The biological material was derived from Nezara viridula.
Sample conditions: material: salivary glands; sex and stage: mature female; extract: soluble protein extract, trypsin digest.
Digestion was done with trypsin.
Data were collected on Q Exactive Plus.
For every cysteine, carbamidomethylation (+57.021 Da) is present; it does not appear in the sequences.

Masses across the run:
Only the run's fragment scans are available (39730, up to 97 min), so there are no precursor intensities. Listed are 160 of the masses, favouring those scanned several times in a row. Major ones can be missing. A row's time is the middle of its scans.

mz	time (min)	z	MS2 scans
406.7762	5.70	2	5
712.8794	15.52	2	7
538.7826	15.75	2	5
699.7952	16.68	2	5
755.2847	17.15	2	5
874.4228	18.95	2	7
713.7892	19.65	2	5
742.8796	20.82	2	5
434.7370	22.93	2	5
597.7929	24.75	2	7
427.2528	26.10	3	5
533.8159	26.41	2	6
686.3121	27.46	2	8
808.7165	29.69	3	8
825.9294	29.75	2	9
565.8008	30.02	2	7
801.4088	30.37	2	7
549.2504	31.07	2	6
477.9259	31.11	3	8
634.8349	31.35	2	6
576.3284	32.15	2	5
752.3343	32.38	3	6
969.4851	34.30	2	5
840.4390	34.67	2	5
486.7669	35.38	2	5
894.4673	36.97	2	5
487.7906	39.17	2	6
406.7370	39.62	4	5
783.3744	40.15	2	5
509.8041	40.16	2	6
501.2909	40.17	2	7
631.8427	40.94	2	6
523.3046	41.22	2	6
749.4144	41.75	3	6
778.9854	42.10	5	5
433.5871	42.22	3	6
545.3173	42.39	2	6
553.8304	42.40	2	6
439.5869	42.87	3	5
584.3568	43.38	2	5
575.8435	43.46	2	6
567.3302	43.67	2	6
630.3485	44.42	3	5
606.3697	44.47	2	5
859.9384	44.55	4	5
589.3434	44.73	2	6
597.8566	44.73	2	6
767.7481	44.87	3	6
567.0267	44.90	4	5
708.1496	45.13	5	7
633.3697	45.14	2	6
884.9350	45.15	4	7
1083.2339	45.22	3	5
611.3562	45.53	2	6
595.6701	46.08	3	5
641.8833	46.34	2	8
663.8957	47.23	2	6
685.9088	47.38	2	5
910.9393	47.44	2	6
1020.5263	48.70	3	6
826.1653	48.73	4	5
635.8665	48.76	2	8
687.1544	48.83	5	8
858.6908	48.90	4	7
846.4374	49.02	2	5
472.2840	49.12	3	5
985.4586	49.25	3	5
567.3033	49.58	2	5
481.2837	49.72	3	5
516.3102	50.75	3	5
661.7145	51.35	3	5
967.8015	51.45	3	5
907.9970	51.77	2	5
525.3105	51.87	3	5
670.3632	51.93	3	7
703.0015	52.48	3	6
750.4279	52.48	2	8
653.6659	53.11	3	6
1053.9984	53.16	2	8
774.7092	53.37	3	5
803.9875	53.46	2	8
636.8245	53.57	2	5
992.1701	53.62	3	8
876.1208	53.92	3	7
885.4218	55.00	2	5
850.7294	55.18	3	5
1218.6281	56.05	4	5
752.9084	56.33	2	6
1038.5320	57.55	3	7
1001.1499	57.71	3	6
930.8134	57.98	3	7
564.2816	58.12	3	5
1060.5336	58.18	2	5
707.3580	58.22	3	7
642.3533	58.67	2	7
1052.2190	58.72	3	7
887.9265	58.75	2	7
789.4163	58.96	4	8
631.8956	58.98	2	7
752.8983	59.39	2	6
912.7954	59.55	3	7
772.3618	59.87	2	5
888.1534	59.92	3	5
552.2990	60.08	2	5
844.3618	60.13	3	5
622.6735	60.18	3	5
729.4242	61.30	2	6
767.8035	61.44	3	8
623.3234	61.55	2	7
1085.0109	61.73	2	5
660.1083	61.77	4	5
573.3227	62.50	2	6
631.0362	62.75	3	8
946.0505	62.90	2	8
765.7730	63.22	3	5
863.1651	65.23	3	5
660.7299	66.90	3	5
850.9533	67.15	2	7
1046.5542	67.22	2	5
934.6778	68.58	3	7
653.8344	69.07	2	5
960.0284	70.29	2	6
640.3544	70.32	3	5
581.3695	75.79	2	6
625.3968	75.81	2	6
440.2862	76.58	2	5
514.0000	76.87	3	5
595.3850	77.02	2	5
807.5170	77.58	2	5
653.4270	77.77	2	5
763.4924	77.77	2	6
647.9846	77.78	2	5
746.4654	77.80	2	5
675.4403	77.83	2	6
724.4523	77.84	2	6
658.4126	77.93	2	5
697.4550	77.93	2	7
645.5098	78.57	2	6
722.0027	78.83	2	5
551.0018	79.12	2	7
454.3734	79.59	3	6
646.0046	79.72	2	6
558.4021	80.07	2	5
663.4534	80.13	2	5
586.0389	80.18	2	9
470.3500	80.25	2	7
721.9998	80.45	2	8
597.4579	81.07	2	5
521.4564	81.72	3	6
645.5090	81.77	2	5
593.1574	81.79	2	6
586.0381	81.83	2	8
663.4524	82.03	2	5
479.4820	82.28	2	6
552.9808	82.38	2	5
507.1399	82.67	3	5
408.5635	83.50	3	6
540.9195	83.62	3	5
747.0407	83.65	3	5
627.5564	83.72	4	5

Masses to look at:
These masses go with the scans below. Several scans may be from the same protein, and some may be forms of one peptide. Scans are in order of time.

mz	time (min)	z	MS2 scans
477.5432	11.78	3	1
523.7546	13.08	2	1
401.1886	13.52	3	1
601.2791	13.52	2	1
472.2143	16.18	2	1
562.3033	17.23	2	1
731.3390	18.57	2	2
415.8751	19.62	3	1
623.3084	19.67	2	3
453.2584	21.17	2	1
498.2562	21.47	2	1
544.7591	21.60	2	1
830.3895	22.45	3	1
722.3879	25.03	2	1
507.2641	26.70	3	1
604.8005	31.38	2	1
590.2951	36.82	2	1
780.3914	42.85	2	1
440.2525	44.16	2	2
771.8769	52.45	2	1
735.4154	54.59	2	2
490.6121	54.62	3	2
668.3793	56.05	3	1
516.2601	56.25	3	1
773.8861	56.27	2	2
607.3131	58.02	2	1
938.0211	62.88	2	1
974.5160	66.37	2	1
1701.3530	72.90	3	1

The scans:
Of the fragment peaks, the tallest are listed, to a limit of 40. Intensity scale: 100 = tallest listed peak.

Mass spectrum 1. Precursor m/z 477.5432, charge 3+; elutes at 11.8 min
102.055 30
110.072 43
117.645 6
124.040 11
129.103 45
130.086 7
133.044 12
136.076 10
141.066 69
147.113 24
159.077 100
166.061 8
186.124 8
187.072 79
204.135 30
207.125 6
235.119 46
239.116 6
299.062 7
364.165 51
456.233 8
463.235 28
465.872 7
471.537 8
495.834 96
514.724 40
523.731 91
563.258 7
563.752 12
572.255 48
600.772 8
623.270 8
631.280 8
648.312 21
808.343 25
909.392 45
Assigned peaks:
- 102.055: immonium E
- 110.072: immonium H
- 129.103: y1-H2O
- 130.086: y1-NH3
- 133.044: immonium C(cam)
- 147.113: y1
- 159.077: a2
- 186.124: y2-H2O
- 187.072: b2
- 204.135: y2
- 207.125: internal PH-CO
- 235.119: internal PH
- 239.116: internal HT
- 364.165: y3
- 463.235: y4
- 471.537: parent-H2O³⁺
- 514.724: y9-H2O²⁺
- 523.731: y9²⁺
- 563.258: y10-H2O²⁺
- 572.255: y10²⁺
- 623.270: b6
- 631.280: y6-NH3
- 648.312: y6
- 808.343: y7
- 909.392: y8
Likeliest peptide: GETPHTCGQVCGK
Conf.: near certain
Not ruled out: -
From: Protein shuttle craft (NEZAVI_LOCUS5699, A0A9P0EC22)

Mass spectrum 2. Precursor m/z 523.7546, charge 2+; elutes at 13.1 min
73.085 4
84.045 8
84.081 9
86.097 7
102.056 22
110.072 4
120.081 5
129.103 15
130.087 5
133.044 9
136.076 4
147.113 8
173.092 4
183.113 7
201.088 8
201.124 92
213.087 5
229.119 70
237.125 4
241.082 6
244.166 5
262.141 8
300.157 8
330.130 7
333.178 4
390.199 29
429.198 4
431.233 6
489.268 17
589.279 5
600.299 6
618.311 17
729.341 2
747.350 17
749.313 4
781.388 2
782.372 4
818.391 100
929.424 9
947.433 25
Assigned peaks:
- 84.045: immonium E-H2O
- 84.081: immonium K-NH3
- 102.056: immonium E
- 129.103: y1-H2O
- 130.087: y1-NH3
- 147.113: y1
- 173.092: internal EA-CO
- 201.088: internal EA
- 201.124: a2
- 229.119: b2
- 262.141: y2
- 300.157: b3
- 330.130: internal EAE
- 333.178: y3
- 390.199: y4
- 429.198: b4
- 489.268: y5
- 600.299: y6-H2O
- 618.311: y6
- 729.341: y7-H2O
- 747.350: y7
- 818.391: y8
- 929.424: y9-H2O
- 947.433: y9
Likeliest peptide: VEAEEVGADK
Conf.: near certain
Not ruled out: -
From: Uncharacterized protein (NEZAVI_LOCUS2566, A0A9P0E0N0)

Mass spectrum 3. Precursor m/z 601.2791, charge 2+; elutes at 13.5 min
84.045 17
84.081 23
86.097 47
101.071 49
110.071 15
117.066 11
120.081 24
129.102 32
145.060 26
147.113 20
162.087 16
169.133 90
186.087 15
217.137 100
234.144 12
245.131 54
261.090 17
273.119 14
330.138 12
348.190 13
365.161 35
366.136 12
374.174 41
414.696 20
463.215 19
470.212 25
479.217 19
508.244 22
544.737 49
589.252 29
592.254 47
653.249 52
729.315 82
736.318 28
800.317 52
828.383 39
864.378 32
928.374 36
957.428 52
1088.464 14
Assigned peaks:
- 84.045: immonium E-H2O
- 84.081: immonium K-NH3
- 86.097: immonium L/I
- 110.071: immonium H
- 129.102: y1-H2O
- 147.113: y1
- 217.137: a2
- 234.144: y2
- 245.131: b2
- 261.090: internal ME
- 348.190: y3
- 365.161: y6²⁺
- 374.174: b3
- 414.696: y7²⁺
- 463.215: y4
- 470.212: y8-H2O²⁺
- 479.217: y8²⁺
- 544.737: y9²⁺
- 592.254: y5
- 729.315: y6
- 828.383: y7
- 957.428: y8
- 1088.464: y9
Likeliest peptide: LMEVHEDNSK
Conf.: near certain
Not ruled out: -
From: Uncharacterized protein (NEZAVI_LOCUS2566, A0A9P0E0N0)

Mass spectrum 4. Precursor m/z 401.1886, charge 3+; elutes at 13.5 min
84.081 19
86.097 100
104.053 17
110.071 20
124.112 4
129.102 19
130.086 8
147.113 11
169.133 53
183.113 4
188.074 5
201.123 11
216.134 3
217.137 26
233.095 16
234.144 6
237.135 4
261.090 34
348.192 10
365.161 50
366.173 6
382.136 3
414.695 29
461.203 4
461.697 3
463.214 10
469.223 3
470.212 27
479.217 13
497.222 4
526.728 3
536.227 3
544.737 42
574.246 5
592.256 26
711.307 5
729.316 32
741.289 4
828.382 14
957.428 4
The same neutral mass as scan 3, in a different charge state and at about the same time. Shared peaks include that scan's y5, y6, y6²⁺, y7, y7²⁺, y8, y8²⁺ and y9²⁺.
Assigned peaks:
- 84.081: immonium K-NH3
- 86.097: immonium L/I
- 104.053: immonium M
- 110.071: immonium H
- 129.102: y1-H2O
- 130.086: y1-NH3
- 147.113: y1
- 216.134: y2-H2O
- 217.137: a2
- 233.095: internal ME-CO
- 234.144: y2
- 237.135: internal VH
- 261.090: internal ME
- 365.161: y6²⁺
- 382.136: internal HED
- 414.695: y7²⁺
- 463.214: y4
- 470.212: y8-H2O²⁺
- 479.217: y8²⁺
- 536.227: y9-NH3²⁺
- 544.737: y9²⁺
- 574.246: y5-H2O
- 592.256: y5
- 711.307: y6-H2O
- 729.316: y6
- 828.382: y7
- 957.428: y8
Likeliest peptide: LMEVHEDNSK
Conf.: near certain
Not ruled out: -
From: Uncharacterized protein (NEZAVI_LOCUS2566, A0A9P0E0N0)

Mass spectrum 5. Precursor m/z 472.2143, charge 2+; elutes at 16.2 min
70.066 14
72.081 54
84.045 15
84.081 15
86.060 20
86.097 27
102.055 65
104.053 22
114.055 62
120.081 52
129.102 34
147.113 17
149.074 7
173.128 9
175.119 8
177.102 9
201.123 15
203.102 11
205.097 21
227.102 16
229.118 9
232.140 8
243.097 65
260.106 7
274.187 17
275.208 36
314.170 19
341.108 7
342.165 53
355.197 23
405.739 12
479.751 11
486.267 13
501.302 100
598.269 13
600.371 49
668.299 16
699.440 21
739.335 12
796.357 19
Assigned peaks:
- 84.045: immonium E-H2O
- 102.055: immonium E
- 120.081: immonium F
- 175.119: y1
- 177.102: a2
- 205.097: b2
- 232.140: y2
- 668.299: y6
- 739.335: y7
- 796.357: y8
Likeliest peptide: FGAGSEYGR
Conf.: very likely
Not ruled out: -
From: Transcription initiation factor IIF subunit alpha (NEZAVI_LOCUS348, A0A9P0GUX9)

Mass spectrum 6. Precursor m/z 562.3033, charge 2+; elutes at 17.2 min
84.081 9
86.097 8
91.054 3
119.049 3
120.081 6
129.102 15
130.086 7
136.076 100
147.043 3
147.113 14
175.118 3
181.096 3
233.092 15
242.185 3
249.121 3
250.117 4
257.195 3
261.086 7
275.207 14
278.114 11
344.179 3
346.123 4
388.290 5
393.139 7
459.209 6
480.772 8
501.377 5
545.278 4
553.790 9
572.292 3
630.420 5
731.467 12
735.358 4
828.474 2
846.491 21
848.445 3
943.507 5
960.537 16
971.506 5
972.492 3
Assigned peaks:
- 84.081: immonium K-NH3
- 86.097: immonium L/I
- 129.102: y1-H2O
- 130.086: y1-NH3
- 136.076: immonium Y
- 147.113: y1
- 242.185: internal IK
- 250.117: a2
- 257.195: y2-H2O
- 261.086: b2-NH3
- 275.207: y2
- 278.114: b2
- 344.179: internal TEL
- 346.123: internal DTE
- 388.290: y3
- 393.139: b3
- 459.209: internal DTEL
- 480.772: y8²⁺
- 501.377: y4
- 553.790: parent-NH3²⁺
- 630.420: y5
- 731.467: y6
- 828.474: y7-H2O
- 846.491: y7
- 943.507: y8-NH3
- 960.537: y8
Likeliest peptide: YNDTELIKK
Conf.: near certain
Not ruled out: -
From: Uncharacterized protein (NEZAVI_LOCUS2566, A0A9P0E0N0)

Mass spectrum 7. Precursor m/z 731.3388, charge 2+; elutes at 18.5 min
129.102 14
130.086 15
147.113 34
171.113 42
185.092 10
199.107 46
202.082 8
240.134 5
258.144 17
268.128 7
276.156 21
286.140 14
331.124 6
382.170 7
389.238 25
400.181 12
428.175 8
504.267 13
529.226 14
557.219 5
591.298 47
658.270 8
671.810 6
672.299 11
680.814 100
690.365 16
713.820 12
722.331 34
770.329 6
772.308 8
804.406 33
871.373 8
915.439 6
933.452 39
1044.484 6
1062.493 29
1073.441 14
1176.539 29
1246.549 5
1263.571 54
Assigned peaks:
- 129.102: y1-H2O
- 130.086: y1-NH3
- 147.113: y1
- 171.113: a2
- 185.092: internal PS
- 199.107: b2
- 202.082: internal SN
- 258.144: a3
- 268.128: b3-H2O
- 276.156: y2
- 286.140: b3
- 331.124: internal SNE
- 382.170: b4-H2O
- 389.238: y3
- 400.181: b4
- 428.175: internal PSNE
- 504.267: y4
- 529.226: b5
- 557.219: internal PSNEE
- 591.298: y5
- 658.270: b6
- 671.810: y12-H2O²⁺
- 672.299: y12-NH3²⁺
- 680.814: y12²⁺
- 690.365: y6
- 722.331: parent-H2O²⁺
- 772.308: b7
- 804.406: y7
- 871.373: b8
- 915.439: y8-H2O
- 933.452: y8
- 1044.484: y9-H2O
- 1062.493: y9
- 1073.441: b10
- 1176.539: y10
- 1246.549: y11-NH3
- 1263.571: y11
Likeliest peptide: TPSNEENVSDLEK
Conf.: near certain
Not ruled out: -
From: Uncharacterized protein (NEZAVI_LOCUS2566, A0A9P0E0N0)

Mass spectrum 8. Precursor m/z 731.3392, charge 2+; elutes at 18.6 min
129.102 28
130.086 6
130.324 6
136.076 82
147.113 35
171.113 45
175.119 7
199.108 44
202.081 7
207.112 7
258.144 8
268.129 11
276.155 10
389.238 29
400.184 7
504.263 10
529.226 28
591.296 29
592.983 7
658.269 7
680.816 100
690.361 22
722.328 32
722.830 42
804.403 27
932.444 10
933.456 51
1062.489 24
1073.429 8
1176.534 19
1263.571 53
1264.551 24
The same precursor as scan 7 and at about the same time. Recurring here: that scan's y5, y6, y7, y8, y9, y10, y11 and y12²⁺.
Assigned peaks:
- 129.102: y1-H2O
- 130.086: y1-NH3
- 147.113: y1
- 171.113: a2
- 199.108: b2
- 202.081: internal SN
- 258.144: a3
- 268.129: b3-H2O
- 276.155: y2
- 389.238: y3
- 400.184: b4
- 504.263: y4
- 529.226: b5
- 591.296: y5
- 658.269: b6
- 680.816: y12²⁺
- 690.361: y6
- 722.328: parent-H2O²⁺
- 722.830: parent-NH3²⁺
- 804.403: y7
- 933.456: y8
- 1062.489: y9
- 1073.429: b10
- 1176.534: y10
- 1263.571: y11
Likeliest peptide: TPSNEENVSDLEK
Conf.: near certain
Not ruled out: -
From: Uncharacterized protein (NEZAVI_LOCUS2566, A0A9P0E0N0)

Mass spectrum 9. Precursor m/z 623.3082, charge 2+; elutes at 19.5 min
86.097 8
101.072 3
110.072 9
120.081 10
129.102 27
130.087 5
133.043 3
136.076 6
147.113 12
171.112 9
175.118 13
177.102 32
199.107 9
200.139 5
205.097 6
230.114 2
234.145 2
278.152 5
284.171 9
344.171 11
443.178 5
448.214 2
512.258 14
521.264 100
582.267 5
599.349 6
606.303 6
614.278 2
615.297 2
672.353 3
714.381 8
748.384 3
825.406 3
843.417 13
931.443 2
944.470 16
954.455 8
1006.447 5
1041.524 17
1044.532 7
Assigned peaks:
- 86.097: immonium L/I
- 110.072: immonium H
- 120.081: immonium F
- 129.102: y1-H2O
- 130.087: y1-NH3
- 147.113: y1
- 171.112: internal PT-CO
- 177.102: a2
- 199.107: internal PT
- 205.097: b2
- 284.171: y2
- 443.178: internal PTED
- 512.258: y9-H2O²⁺
- 521.264: y9²⁺
- 599.349: y5
- 714.381: y6
- 825.406: y7-H2O
- 843.417: y7
- 944.470: y8
- 1041.524: y9
Likeliest peptide: GFPTEDTTIHK
Conf.: near certain
Not ruled out: -
From: Uncharacterized protein (NEZAVI_LOCUS2566, A0A9P0E0N0)

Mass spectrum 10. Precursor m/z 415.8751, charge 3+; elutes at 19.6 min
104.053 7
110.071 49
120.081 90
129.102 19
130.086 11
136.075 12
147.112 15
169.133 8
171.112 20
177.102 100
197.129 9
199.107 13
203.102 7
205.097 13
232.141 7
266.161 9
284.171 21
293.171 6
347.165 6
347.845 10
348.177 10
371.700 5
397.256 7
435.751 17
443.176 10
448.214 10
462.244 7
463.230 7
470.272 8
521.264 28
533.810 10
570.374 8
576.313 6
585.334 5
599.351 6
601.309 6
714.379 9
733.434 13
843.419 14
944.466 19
Same neutral mass as scan 9, at another charge and at about the same time. Recurring here: scan 9's b2, y1, y2, y5, y6, y7, y8 and y9²⁺.
Assigned peaks:
- 110.071: immonium H
- 120.081: immonium F
- 129.102: y1-H2O
- 130.086: y1-NH3
- 147.112: y1
- 171.112: internal PT-CO
- 177.102: a2
- 199.107: internal PT
- 203.102: internal TT
- 205.097: b2
- 266.161: y2-H2O
- 284.171: y2
- 347.845: y9³⁺
- 348.177: y9³⁺ iso1
- 397.256: y3
- 443.176: internal PTED
- 521.264: y9²⁺
- 599.351: y5
- 714.379: y6
- 843.419: y7
- 944.466: y8
Likeliest peptide: GFPTEDTTIHK
Conf.: near certain
Not ruled out: -
From: Uncharacterized protein (NEZAVI_LOCUS2566, A0A9P0E0N0)

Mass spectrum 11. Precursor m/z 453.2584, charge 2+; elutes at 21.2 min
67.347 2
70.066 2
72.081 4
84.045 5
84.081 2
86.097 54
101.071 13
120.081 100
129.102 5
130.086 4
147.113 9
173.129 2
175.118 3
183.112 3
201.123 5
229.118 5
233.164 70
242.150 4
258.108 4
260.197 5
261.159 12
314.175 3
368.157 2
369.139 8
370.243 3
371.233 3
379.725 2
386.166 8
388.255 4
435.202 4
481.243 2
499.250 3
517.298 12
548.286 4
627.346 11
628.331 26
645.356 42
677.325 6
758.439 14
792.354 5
Assigned peaks:
- 84.045: immonium E-H2O
- 84.081: immonium K-NH3
- 86.097: immonium L/I
- 101.071: immonium Q
- 120.081: immonium F
- 129.102: y1-H2O
- 130.086: y1-NH3
- 147.113: y1
- 233.164: a2
- 242.150: internal LQ
- 258.108: internal QE
- 260.197: y2
- 261.159: b2
- 314.175: y5-H2O²⁺
- 368.157: internal QEQ-H2O
- 370.243: y3-H2O
- 379.725: y6²⁺
- 386.166: internal QEQ
- 388.255: y3
- 499.250: internal LQEQ
- 517.298: y4
- 627.346: y5-H2O
- 628.331: y5-NH3
- 645.356: y5
- 758.439: y6
Likeliest peptide: FLQEQIK
Conf.: near certain
Not ruled out: -
From: Uncharacterized protein (NEZAVI_LOCUS2566, A0A9P0E0N0)
Probable co-eluting peptide: LDELMER/2 at m/z 453.22, with y1 175.118, b2 229.118, y3 435.202, y4 548.286, y5 677.325, y6 792.354

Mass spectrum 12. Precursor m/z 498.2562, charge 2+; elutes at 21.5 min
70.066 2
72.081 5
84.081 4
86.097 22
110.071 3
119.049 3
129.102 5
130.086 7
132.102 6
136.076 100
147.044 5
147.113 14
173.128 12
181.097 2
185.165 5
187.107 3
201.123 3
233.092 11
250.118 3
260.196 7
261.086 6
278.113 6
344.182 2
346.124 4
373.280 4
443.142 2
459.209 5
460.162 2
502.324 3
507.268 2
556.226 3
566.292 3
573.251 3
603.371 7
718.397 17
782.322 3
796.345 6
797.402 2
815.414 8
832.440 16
Compared with scan 6, this peptide measures about 128.09 Da lighter. Recurring here: scan 6's b2 and y1. Moved by the same mass: scan 6's y3 to 260.196 (y2 here), y4 to 373.280 (y3 here), y5 to 502.324 (y4 here), y6 to 603.371 (y5 here), y7 to 718.397 (y6 here).
Assigned peaks:
- 84.081: immonium K-NH3
- 86.097: immonium L/I
- 129.102: y1-H2O
- 130.086: y1-NH3
- 136.076: immonium Y
- 147.113: y1
- 250.118: a2
- 260.196: y2
- 261.086: b2-NH3
- 278.113: b2
- 344.182: internal TEL
- 346.124: internal DTE
- 373.280: y3
- 459.209: internal DTEL
- 502.324: y4
- 603.371: y5
- 718.397: y6
- 815.414: y7-NH3
- 832.440: y7
Likeliest peptide: YNDTELIK
Conf.: near certain
Not ruled out: -
From: Uncharacterized protein (NEZAVI_LOCUS2566, A0A9P0E0N0)

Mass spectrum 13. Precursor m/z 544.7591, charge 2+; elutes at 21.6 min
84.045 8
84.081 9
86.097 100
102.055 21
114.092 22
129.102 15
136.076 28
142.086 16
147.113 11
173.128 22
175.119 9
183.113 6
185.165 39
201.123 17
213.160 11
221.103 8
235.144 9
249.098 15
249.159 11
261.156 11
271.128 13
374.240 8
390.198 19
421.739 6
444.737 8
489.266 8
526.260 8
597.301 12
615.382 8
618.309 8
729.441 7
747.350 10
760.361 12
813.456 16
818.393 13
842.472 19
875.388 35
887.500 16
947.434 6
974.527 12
Against scan 2, the neutral mass is about 42.01 Da heavier. Shared peaks include scan 2's y1, y4, y5, y6, y7, y8 and y9. Shifted by that mass: that scan's b2 to 271.128.
Assigned peaks:
- 84.045: immonium E-H2O
- 84.081: immonium K-NH3
- 102.055: immonium E
- 114.092: a1
- 129.102: y1-H2O
- 142.086: b1
- 147.113: y1
- 271.128: b2
- 390.198: y4
- 489.266: y5
- 618.309: y6
- 747.350: y7
- 818.393: y8
- 947.434: y9
Likeliest peptide: [+42.0106]-VEAEEVGADK
Conf.: near certain
Not ruled out: -
From: Uncharacterized protein (NEZAVI_LOCUS2566, A0A9P0E0N0)
Probable co-eluting peptide: LSSANLQLNK/2 at m/z 544.31, with b2 201.123, y2 261.156, y3 374.240, y5 615.382, y8 887.500, y9 974.527

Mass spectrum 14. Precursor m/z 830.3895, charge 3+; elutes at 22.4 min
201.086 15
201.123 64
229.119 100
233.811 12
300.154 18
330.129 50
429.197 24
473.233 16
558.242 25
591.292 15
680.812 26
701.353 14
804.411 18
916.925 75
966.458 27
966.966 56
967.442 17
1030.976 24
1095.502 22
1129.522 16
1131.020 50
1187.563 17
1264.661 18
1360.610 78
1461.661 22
Compared with scan 8, this peptide measures about 1027.48 Da heavier. The peaks in common include that scan's y5, y7 and y12²⁺.
Assigned peaks:
- 201.086: internal EA
- 201.123: a2
- 229.119: b2
- 300.154: b3
- 330.129: internal EAE
- 429.197: b4
- 558.242: b5
- 591.292: y5
- 680.812: y12²⁺
- 804.411: y7
- 916.925: y17²⁺
- 966.458: y18²⁺
- 966.966: y18²⁺ iso1
- 1030.976: y19²⁺
- 1095.502: y20²⁺
- 1129.522: b11
- 1131.020: y21²⁺
- 1360.610: y12
- 1461.661: y13
Likeliest peptide: VEAEEVGADKTPSNEENVSDLEK
Conf.: very likely
Not ruled out: -
From: Uncharacterized protein (NEZAVI_LOCUS2566, A0A9P0E0N0)

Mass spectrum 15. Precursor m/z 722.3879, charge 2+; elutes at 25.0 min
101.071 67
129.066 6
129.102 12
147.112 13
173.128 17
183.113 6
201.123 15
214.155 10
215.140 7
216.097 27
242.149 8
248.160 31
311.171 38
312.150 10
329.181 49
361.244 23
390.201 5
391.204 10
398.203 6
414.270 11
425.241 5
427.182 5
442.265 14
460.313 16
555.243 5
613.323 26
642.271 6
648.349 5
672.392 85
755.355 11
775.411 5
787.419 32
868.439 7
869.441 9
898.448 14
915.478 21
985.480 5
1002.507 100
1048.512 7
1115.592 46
Assigned peaks:
- 101.071: immonium Q
- 129.102: y1-H2O
- 147.112: y1
- 173.128: a2
- 183.113: b2-H2O
- 201.123: b2
- 214.155: internal QL-CO
- 215.140: internal IT
- 216.097: internal SQ
- 242.149: internal QL
- 248.160: y2
- 311.171: b3-H2O
- 329.181: b3
- 361.244: y3
- 414.270: a4
- 425.241: b4-NH3
- 427.182: internal DPDV
- 442.265: b4
- 460.313: y4
- 613.323: y11-H2O²⁺
- 672.392: y6
- 755.355: b7-NH3
- 787.419: y7
- 869.441: b8
- 898.448: y8-NH3
- 915.478: y8
- 985.480: y9-NH3
- 1002.507: y9
- 1115.592: y10
Likeliest peptide: LSQLSQDPDVITK
Conf.: near certain
Not ruled out: -
From: Uncharacterized protein (NEZAVI_LOCUS2566, A0A9P0E0N0)

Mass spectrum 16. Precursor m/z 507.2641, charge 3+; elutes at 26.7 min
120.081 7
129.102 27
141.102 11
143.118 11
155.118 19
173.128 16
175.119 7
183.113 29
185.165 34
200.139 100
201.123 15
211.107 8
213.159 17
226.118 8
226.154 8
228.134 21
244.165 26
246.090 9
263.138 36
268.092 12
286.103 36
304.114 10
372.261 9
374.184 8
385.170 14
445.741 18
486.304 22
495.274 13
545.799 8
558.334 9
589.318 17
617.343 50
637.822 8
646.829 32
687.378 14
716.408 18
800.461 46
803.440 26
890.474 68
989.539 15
Assigned peaks:
- 129.102: y1-H2O
- 173.128: internal TV-CO
- 183.113: internal TV-H2O
- 200.139: a2
- 201.123: internal TV
- 211.107: b2-NH3
- 226.154: y2-H2O
- 228.134: b2
- 244.165: y2
- 246.090: internal MN
- 286.103: internal DST-H2O
- 304.114: internal DST
- 372.261: y3
- 374.184: internal MNK
- 445.741: y8²⁺
- 486.304: y4
- 495.274: y9²⁺
- 545.799: y10²⁺
- 589.318: y11²⁺
- 617.343: y5
- 637.822: y12-H2O²⁺
- 646.829: y12²⁺
- 716.408: y6
- 803.440: y7
- 890.474: y8
- 989.539: y9
Likeliest peptide: NLDSTVSSVMNKPK
Conf.: very likely
Not ruled out: -
From: Uncharacterized protein (NEZAVI_LOCUS7982, A0A9P0MPU9)

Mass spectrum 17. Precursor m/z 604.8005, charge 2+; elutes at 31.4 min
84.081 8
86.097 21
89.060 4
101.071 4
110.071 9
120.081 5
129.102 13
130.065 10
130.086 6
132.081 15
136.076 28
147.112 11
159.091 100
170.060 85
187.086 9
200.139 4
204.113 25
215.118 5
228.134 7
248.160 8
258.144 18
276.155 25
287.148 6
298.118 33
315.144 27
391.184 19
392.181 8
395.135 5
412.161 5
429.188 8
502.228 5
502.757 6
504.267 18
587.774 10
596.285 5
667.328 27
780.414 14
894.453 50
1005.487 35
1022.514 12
Assigned peaks:
- 84.081: immonium K-NH3
- 86.097: immonium L/I
- 101.071: immonium Q
- 129.102: y1-H2O
- 130.086: y1-NH3
- 136.076: immonium Y
- 147.112: y1
- 159.091: immonium W
- 200.139: internal NI-CO
- 228.134: internal NI
- 258.144: y2-H2O
- 276.155: y2
- 287.148: a2
- 298.118: b2-NH3
- 315.144: b2
- 391.184: y3
- 392.181: internal YLD
- 412.161: b3-NH3
- 429.188: b3
- 502.757: y8-H2O²⁺
- 504.267: y4
- 596.285: parent-NH3²⁺
- 667.328: y5
- 780.414: y6
- 894.453: y7
- 1005.487: y8-NH3
- 1022.514: y8
Likeliest peptide: WQNIYLDEK
Conf.: near certain
Not ruled out: -
From: Uncharacterized protein (NEZAVI_LOCUS2566, A0A9P0E0N0)

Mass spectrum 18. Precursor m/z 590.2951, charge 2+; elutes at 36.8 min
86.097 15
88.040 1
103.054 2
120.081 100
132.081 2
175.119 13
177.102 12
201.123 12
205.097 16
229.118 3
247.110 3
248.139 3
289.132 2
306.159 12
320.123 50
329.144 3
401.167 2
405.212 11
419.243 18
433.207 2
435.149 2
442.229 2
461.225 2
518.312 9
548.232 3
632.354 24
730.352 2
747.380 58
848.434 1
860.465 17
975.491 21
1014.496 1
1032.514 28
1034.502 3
Assigned peaks:
- 86.097: immonium L/I
- 88.040: immonium D
- 120.081: immonium F
- 175.119: y1
- 177.102: a2
- 201.123: internal DI-CO
- 205.097: b2
- 229.118: internal DI
- 289.132: y2-NH3
- 306.159: y2
- 320.123: b3
- 329.144: internal DNV
- 401.167: internal GDID
- 405.212: a4
- 419.243: y3
- 433.207: b4
- 442.229: internal IDNV
- 518.312: y4
- 548.232: b5
- 632.354: y5
- 730.352: y6-NH3
- 747.380: y6
- 860.465: y7
- 975.491: y8
- 1014.496: y9-H2O
- 1032.514: y9
Likeliest peptide: FGDIDNVIMR
Conf.: near certain
Not ruled out: -
From: Uncharacterized protein (NEZAVI_LOCUS2566, A0A9P0E0N0)

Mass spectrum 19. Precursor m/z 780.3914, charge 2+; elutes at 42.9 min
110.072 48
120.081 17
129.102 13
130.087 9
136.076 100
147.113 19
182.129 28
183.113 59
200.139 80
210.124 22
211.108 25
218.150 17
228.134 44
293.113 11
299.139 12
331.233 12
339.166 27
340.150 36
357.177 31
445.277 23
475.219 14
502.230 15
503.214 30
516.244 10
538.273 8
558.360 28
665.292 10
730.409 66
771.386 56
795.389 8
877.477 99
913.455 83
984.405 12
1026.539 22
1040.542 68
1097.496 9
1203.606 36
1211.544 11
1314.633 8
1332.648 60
Assigned peaks:
- 120.081: immonium F
- 129.102: y1-H2O
- 130.087: y1-NH3
- 136.076: immonium Y
- 147.113: y1
- 200.139: a2
- 210.124: b2-H2O
- 211.108: b2-NH3
- 218.150: y2
- 228.134: b2
- 293.113: internal EY
- 331.233: y3
- 339.166: b3-H2O
- 340.150: b3-NH3
- 357.177: b3
- 445.277: y4
- 502.230: b4-H2O
- 503.214: b4-NH3
- 558.360: y5
- 665.292: b5-H2O
- 730.409: y7
- 771.386: parent-H2O²⁺
- 877.477: y8
- 984.405: b8-H2O
- 1040.542: y9
- 1097.496: b9-H2O
- 1203.606: y10
- 1211.544: b10-H2O
- 1314.633: y11-H2O
- 1332.648: y11
Likeliest peptide: QVEYYFGDINLAK
Conf.: near certain
Not ruled out: -
From: Uncharacterized protein (NEZAVI_LOCUS2566, A0A9P0E0N0)

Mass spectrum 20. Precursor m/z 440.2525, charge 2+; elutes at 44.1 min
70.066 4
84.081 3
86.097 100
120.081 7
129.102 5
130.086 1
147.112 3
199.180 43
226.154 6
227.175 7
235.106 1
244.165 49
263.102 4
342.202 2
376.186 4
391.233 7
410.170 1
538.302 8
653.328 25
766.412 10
Assigned peaks:
- 70.066: immonium P
- 84.081: immonium K-NH3
- 86.097: immonium L/I
- 120.081: immonium F
- 129.102: y1-H2O
- 130.086: y1-NH3
- 147.112: y1
- 199.180: a2
- 226.154: y2-H2O
- 227.175: b2
- 235.106: internal DF-CO
- 244.165: y2
- 263.102: internal DF
- 342.202: b3
- 376.186: internal LDF
- 391.233: y3
- 410.170: internal DFF
- 538.302: y4
- 653.328: y5
- 766.412: y6
Likeliest peptide: LLDFFPK
Conf.: near certain
Not ruled out: -
From: Uncharacterized protein (NEZAVI_LOCUS2566, A0A9P0E0N0)

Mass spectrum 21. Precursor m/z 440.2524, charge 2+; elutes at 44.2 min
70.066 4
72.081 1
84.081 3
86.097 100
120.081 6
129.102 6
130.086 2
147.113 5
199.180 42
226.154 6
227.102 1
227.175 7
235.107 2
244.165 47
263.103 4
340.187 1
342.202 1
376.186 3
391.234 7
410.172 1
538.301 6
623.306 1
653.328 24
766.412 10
Same precursor as scan 20 and at about the same time. Shared peaks include that scan's b2, b3, y1, y2, y3, y4, y5 and y6.
Assigned peaks:
- 70.066: immonium P
- 84.081: immonium K-NH3
- 86.097: immonium L/I
- 120.081: immonium F
- 129.102: y1-H2O
- 130.086: y1-NH3
- 147.113: y1
- 199.180: a2
- 226.154: y2-H2O
- 227.175: b2
- 235.107: internal DF-CO
- 244.165: y2
- 263.103: internal DF
- 342.202: b3
- 376.186: internal LDF
- 391.234: y3
- 410.172: internal DFF
- 538.301: y4
- 653.328: y5
- 766.412: y6
Likeliest peptide: LLDFFPK
Conf.: near certain
Not ruled out: -
From: Uncharacterized protein (NEZAVI_LOCUS2566, A0A9P0E0N0)

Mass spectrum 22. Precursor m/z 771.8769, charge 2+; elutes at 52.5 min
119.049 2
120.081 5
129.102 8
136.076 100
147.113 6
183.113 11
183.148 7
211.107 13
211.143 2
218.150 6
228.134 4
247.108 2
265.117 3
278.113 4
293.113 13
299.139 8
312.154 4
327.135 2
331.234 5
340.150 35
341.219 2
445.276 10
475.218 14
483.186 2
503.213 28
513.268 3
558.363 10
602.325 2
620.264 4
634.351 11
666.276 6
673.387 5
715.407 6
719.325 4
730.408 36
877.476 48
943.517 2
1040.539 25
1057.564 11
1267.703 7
Against scan 19, the neutral mass is about 17.03 Da lighter. The peaks in common include that scan's y1, y2, y3, y4, y5, y7, y8 and y9. Shifted by that mass: that scan's b2 to 211.107, b3 to 340.150.
Assigned peaks:
- 120.081: immonium F
- 129.102: y1-H2O
- 136.076: immonium Y
- 147.113: y1
- 183.113: a2
- 211.107: b2
- 218.150: y2
- 228.134: internal IN
- 265.117: internal EY-CO
- 293.113: internal EY
- 299.139: internal YY-CO
- 312.154: a3
- 327.135: internal YY
- 331.234: y3
- 340.150: b3
- 341.219: internal INL
- 445.276: y4
- 475.218: a4
- 483.186: internal YFGD
- 503.213: b4
- 558.363: y5
- 666.276: b5
- 673.387: y6
- 730.408: y7
- 877.476: y8
- 1040.539: y9
Likeliest peptide: [-17.0265]-QVEYYFGDINLAK
Conf.: near certain
Not ruled out: -
From: Uncharacterized protein (NEZAVI_LOCUS2566, A0A9P0E0N0)

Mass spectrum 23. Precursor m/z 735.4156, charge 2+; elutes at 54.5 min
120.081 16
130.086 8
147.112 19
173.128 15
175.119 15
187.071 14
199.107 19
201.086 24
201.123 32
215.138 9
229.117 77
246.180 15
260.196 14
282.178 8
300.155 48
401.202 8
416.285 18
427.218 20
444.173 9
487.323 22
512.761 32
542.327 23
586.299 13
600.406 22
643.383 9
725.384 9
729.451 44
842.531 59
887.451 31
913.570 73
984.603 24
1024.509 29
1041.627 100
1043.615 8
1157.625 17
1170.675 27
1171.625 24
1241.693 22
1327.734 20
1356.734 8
Assigned peaks:
- 130.086: y1-NH3
- 147.112: y1
- 187.071: internal DA
- 201.086: internal AE
- 201.123: a2
- 229.117: b2
- 246.180: y2
- 300.155: b3
- 416.285: y4
- 487.323: y5
- 600.406: y6
- 729.451: y7
- 842.531: y8
- 913.570: y9
- 984.603: y10
- 1041.627: y11
- 1170.675: y12
- 1241.693: y13
- 1356.734: y14
Likeliest peptide: LDAEGAALELAGLVK
Conf.: near certain
Not ruled out: -
From: Uncharacterized protein (NEZAVI_LOCUS2566, A0A9P0E0N0)

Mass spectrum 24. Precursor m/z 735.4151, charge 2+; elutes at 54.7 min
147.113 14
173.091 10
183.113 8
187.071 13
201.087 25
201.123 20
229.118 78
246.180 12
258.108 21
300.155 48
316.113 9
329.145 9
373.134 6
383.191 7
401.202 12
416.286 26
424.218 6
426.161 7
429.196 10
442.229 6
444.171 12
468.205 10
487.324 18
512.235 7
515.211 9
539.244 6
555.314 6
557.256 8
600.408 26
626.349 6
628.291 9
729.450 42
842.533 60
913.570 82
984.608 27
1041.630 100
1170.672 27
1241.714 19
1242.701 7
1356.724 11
Same precursor as scan 23 and at about the same time. The peaks in common include that scan's y7, y8, y9, y10, y11, y12, y13 and y14.
Assigned peaks:
- 147.113: y1
- 173.091: internal AE-CO
- 187.071: internal DA
- 201.087: internal AE
- 201.123: a2
- 229.118: b2
- 246.180: y2
- 258.108: internal AEG
- 300.155: b3
- 316.113: internal DAE
- 329.145: internal AEGA
- 373.134: internal DAEG
- 401.202: a4
- 416.286: y4
- 429.196: b4
- 468.205: b5-H2O
- 487.324: y5
- 539.244: b6-H2O
- 557.256: b6
- 600.408: y6
- 628.291: b7
- 729.450: y7
- 842.533: y8
- 913.570: y9
- 984.608: y10
- 1041.630: y11
- 1170.672: y12
- 1241.714: y13
- 1356.724: y14
Likeliest peptide: LDAEGAALELAGLVK
Conf.: near certain
Not ruled out: -
From: Uncharacterized protein (NEZAVI_LOCUS2566, A0A9P0E0N0)

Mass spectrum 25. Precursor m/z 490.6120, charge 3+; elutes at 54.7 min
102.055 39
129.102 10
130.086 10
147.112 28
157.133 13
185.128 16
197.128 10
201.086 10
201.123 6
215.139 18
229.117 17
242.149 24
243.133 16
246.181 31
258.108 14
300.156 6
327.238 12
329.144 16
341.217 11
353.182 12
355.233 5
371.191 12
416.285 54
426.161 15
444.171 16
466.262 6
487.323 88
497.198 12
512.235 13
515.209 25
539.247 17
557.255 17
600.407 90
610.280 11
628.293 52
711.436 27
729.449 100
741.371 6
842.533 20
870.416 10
Same neutral mass as scan 24, at another charge and at about the same time. Recurring here: that scan's b7, y1, y2, y4, y5, y6, y7 and y8.
Assigned peaks:
- 102.055: immonium E
- 129.102: y1-H2O
- 130.086: y1-NH3
- 147.112: y1
- 157.133: internal AL-CO
- 185.128: internal AL
- 201.086: internal AE
- 201.123: a2
- 215.139: internal LE-CO
- 229.117: b2
- 242.149: internal LAG
- 243.133: internal LE
- 246.181: y2
- 258.108: internal AEG
- 300.156: b3
- 329.144: internal AEGA
- 341.217: internal AGLV
- 355.233: internal LAGL
- 371.191: internal ELAG
- 416.285: y4
- 487.323: y5
- 539.247: b6-H2O
- 557.255: b6
- 600.407: y6
- 610.280: b7-H2O
- 628.293: b7
- 711.436: y7-H2O
- 729.449: y7
- 741.371: b8
- 842.533: y8
- 870.416: b9
Likeliest peptide: LDAEGAALELAGLVK
Conf.: near certain
Not ruled out: -
From: Uncharacterized protein (NEZAVI_LOCUS2566, A0A9P0E0N0)

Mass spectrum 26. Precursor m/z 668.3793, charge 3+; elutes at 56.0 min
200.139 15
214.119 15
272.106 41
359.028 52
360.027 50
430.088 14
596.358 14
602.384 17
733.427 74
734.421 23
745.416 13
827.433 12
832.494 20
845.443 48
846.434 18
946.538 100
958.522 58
Assigned peaks:
- 214.119: internal VN
- 602.384: y5
- 733.427: y6
- 827.433: b8-H2O
- 832.494: y7
- 845.443: b8
- 946.538: y8
- 958.522: b9
Likeliest peptide: KTGLTSEQLVNVMTQILK
Conf.: very likely
Not ruled out: -
From: Transcription initiation factor IIF subunit alpha (NEZAVI_LOCUS348, A0A9P0GUX9)

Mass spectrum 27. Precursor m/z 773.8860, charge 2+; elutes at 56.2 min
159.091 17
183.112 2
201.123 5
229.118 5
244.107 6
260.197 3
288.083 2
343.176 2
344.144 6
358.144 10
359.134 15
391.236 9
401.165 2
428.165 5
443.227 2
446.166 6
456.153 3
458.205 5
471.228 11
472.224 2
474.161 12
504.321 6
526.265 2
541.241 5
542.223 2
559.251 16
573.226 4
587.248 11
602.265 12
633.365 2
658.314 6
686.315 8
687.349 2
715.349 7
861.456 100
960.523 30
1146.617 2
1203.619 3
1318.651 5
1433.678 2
Assigned peaks:
- 159.091: immonium W
- 201.123: a2
- 229.118: b2
- 244.107: internal GW
- 260.197: y2
- 288.083: internal DDG
- 343.176: internal GWV
- 344.144: b3
- 358.144: internal PME
- 359.134: internal DGW
- 391.236: y3
- 401.165: b4
- 458.205: internal DGWV
- 471.228: internal PMEI
- 474.161: internal DDGW
- 504.321: y4
- 559.251: a5
- 587.248: b5
- 602.265: internal PMEIM
- 633.365: y5
- 658.314: a6
- 686.315: b6
- 715.349: internal PMEIML
- 861.456: y7
- 960.523: y8
- 1203.619: y10
- 1318.651: y11
- 1433.678: y12
Likeliest peptide: LDDGWVPMEIMLK
Conf.: near certain
Not ruled out: -
From: Uncharacterized protein (NEZAVI_LOCUS2566, A0A9P0E0N0)

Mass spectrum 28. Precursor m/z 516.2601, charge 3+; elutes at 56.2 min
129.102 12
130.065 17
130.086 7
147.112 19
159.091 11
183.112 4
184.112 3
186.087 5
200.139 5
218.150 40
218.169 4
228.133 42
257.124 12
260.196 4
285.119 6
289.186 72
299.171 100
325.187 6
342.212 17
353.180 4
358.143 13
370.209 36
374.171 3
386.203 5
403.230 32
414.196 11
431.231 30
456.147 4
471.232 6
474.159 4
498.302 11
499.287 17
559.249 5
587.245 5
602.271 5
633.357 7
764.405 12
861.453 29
Same neutral mass as scan 27, at another charge and at about the same time. Shared peaks include that scan's b5, y2, y5 and y7.
Assigned peaks:
- 129.102: y1-H2O
- 130.086: y1-NH3
- 147.112: y1
- 159.091: immonium W
- 260.196: y2
- 431.231: y7²⁺
- 559.249: a5
- 587.245: b5
- 633.357: y5
- 764.405: y6
- 861.453: y7
Likeliest peptide: LDDGWVPMEIMLK
Conf.: near certain
Not ruled out: -
From: Uncharacterized protein (NEZAVI_LOCUS2566, A0A9P0E0N0)

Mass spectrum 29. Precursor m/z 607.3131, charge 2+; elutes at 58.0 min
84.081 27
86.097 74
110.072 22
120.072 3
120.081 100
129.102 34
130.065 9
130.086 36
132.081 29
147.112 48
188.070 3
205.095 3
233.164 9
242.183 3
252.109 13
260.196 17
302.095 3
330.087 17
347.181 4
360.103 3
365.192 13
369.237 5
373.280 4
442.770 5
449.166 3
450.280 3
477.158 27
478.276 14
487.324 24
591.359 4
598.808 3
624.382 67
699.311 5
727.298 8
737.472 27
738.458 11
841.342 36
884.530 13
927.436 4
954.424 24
Assigned peaks: no ion series assigned
Likeliest peptide: unassigned

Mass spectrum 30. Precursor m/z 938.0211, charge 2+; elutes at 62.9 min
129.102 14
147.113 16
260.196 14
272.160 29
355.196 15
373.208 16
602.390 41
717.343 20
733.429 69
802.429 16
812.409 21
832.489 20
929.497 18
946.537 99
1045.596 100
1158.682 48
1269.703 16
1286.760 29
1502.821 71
Compared with scan 26, this peptide measures about 128.09 Da lighter. Recurring here: that scan's y5, y6, y7 and y8. Moved by the same mass: scan 26's b8 to 717.343 (b7 here).
Assigned peaks:
- 129.102: y1-H2O
- 147.113: y1
- 260.196: y2
- 272.160: b3
- 355.196: b4-H2O
- 373.208: b4
- 602.390: y5
- 717.343: b7
- 733.429: y6
- 802.429: y14²⁺
- 812.409: b8-H2O
- 832.489: y7
- 929.497: b9
- 946.537: y8
- 1045.596: y9
- 1158.682: y10
- 1269.703: y11-NH3
- 1286.760: y11
- 1502.821: y13
Likeliest peptide: TGLTSEQLVNVMTQILK
Conf.: near certain
Not ruled out: -
From: Transcription initiation factor IIF subunit alpha (NEZAVI_LOCUS348, A0A9P0GUX9)

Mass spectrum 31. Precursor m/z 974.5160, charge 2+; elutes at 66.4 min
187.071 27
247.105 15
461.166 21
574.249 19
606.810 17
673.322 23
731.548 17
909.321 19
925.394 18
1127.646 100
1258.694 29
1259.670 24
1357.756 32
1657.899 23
Assigned peaks:
- 187.071: internal GE
- 461.166: b4-NH3
- 574.249: b5-NH3
- 673.322: b6-NH3
- 1127.646: y10
- 1258.694: y11
- 1357.756: y12
Likeliest peptide: QYGEIVMPLQAIVEVMK
Conf.: toss-up
Not ruled out: -
From: Vacuolar protein sorting-associated protein 53 homolog (NEZAVI_LOCUS8368, A0A9P0HB74), if the peptide is right

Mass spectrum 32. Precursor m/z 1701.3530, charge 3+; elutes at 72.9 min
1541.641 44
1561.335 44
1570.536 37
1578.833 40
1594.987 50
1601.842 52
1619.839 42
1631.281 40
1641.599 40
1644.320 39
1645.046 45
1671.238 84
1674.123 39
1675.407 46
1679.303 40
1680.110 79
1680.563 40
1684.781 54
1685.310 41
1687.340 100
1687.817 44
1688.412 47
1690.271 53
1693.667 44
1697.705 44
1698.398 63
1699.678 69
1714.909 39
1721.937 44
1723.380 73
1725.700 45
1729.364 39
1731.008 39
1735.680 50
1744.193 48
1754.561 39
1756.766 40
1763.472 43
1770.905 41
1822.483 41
Assigned peaks: no ion series assigned
Likeliest peptide: no reliable match

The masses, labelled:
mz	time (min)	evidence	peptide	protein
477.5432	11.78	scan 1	GETPHTCGQVCGK	Protein shuttle craft (A0A9P0EC22)
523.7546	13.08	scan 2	VEAEEVGADK	Uncharacterized protein (A0A9P0E0N0)
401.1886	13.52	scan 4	LMEVHEDNSK	Uncharacterized protein (A0A9P0E0N0)
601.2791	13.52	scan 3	LMEVHEDNSK	Uncharacterized protein (A0A9P0E0N0)
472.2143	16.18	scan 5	FGAGSEYGR	Transcription initiation factor IIF subunit alpha (A0A9P0GUX9)
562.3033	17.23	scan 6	YNDTELIKK	Uncharacterized protein (A0A9P0E0N0)
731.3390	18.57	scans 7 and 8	TPSNEENVSDLEK	Uncharacterized protein (A0A9P0E0N0)
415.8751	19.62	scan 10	GFPTEDTTIHK	Uncharacterized protein (A0A9P0E0N0)
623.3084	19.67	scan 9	GFPTEDTTIHK	Uncharacterized protein (A0A9P0E0N0)
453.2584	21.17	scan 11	FLQEQIK	Uncharacterized protein (A0A9P0E0N0)
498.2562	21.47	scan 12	YNDTELIK	Uncharacterized protein (A0A9P0E0N0)
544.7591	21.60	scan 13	[+42.0106]-VEAEEVGADK	Uncharacterized protein (A0A9P0E0N0)
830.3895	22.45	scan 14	VEAEEVGADKTPSNEENVSDLEK	Uncharacterized protein (A0A9P0E0N0)
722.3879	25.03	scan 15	LSQLSQDPDVITK	Uncharacterized protein (A0A9P0E0N0)
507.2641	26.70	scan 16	NLDSTVSSVMNKPK	Uncharacterized protein (A0A9P0MPU9)
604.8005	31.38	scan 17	WQNIYLDEK	Uncharacterized protein (A0A9P0E0N0)
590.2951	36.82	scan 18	FGDIDNVIMR	Uncharacterized protein (A0A9P0E0N0)
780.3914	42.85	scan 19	QVEYYFGDINLAK	Uncharacterized protein (A0A9P0E0N0)
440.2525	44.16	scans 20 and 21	LLDFFPK	Uncharacterized protein (A0A9P0E0N0)
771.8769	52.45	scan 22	[-17.0265]-QVEYYFGDINLAK	Uncharacterized protein (A0A9P0E0N0)
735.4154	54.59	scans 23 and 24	LDAEGAALELAGLVK	Uncharacterized protein (A0A9P0E0N0)
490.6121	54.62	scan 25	LDAEGAALELAGLVK	Uncharacterized protein (A0A9P0E0N0)
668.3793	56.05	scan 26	KTGLTSEQLVNVMTQILK	Transcription initiation factor IIF subunit alpha (A0A9P0GUX9)
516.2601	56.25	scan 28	LDDGWVPMEIMLK	Uncharacterized protein (A0A9P0E0N0)
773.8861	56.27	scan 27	LDDGWVPMEIMLK	Uncharacterized protein (A0A9P0E0N0)
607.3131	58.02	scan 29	unknown	-
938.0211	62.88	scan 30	TGLTSEQLVNVMTQILK	Transcription initiation factor IIF subunit alpha (A0A9P0GUX9)
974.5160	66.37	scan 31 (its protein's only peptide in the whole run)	QYGEIVMPLQAIVEVMK (uncertain)	Vacuolar protein sorting-associated protein 53 homolog (A0A9P0HB74), if the peptide is right (rests on one peptide)
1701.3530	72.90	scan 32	unknown	-

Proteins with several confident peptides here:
- Scans 2, 3, 4, 6, 7, 8, 9, 10, 11, 12, 13, 14, 15, 17, 18, 19, 20, 21, 22, 23, 24, 25, 27 and 28: 15 peptides of Uncharacterized protein (NEZAVI_LOCUS2566, A0A9P0E0N0). These scans cover residues 2-24, 29-41, 44-63, 67-79, 88-97, 126-153, 190-207 and 307-321 of its 393 residues.
- Scans 5, 26 and 30: 3 peptides of Transcription initiation factor IIF subunit alpha (NEZAVI_LOCUS348, A0A9P0GUX9). These scans cover residues 66-74 and 456-473 of its 493 residues.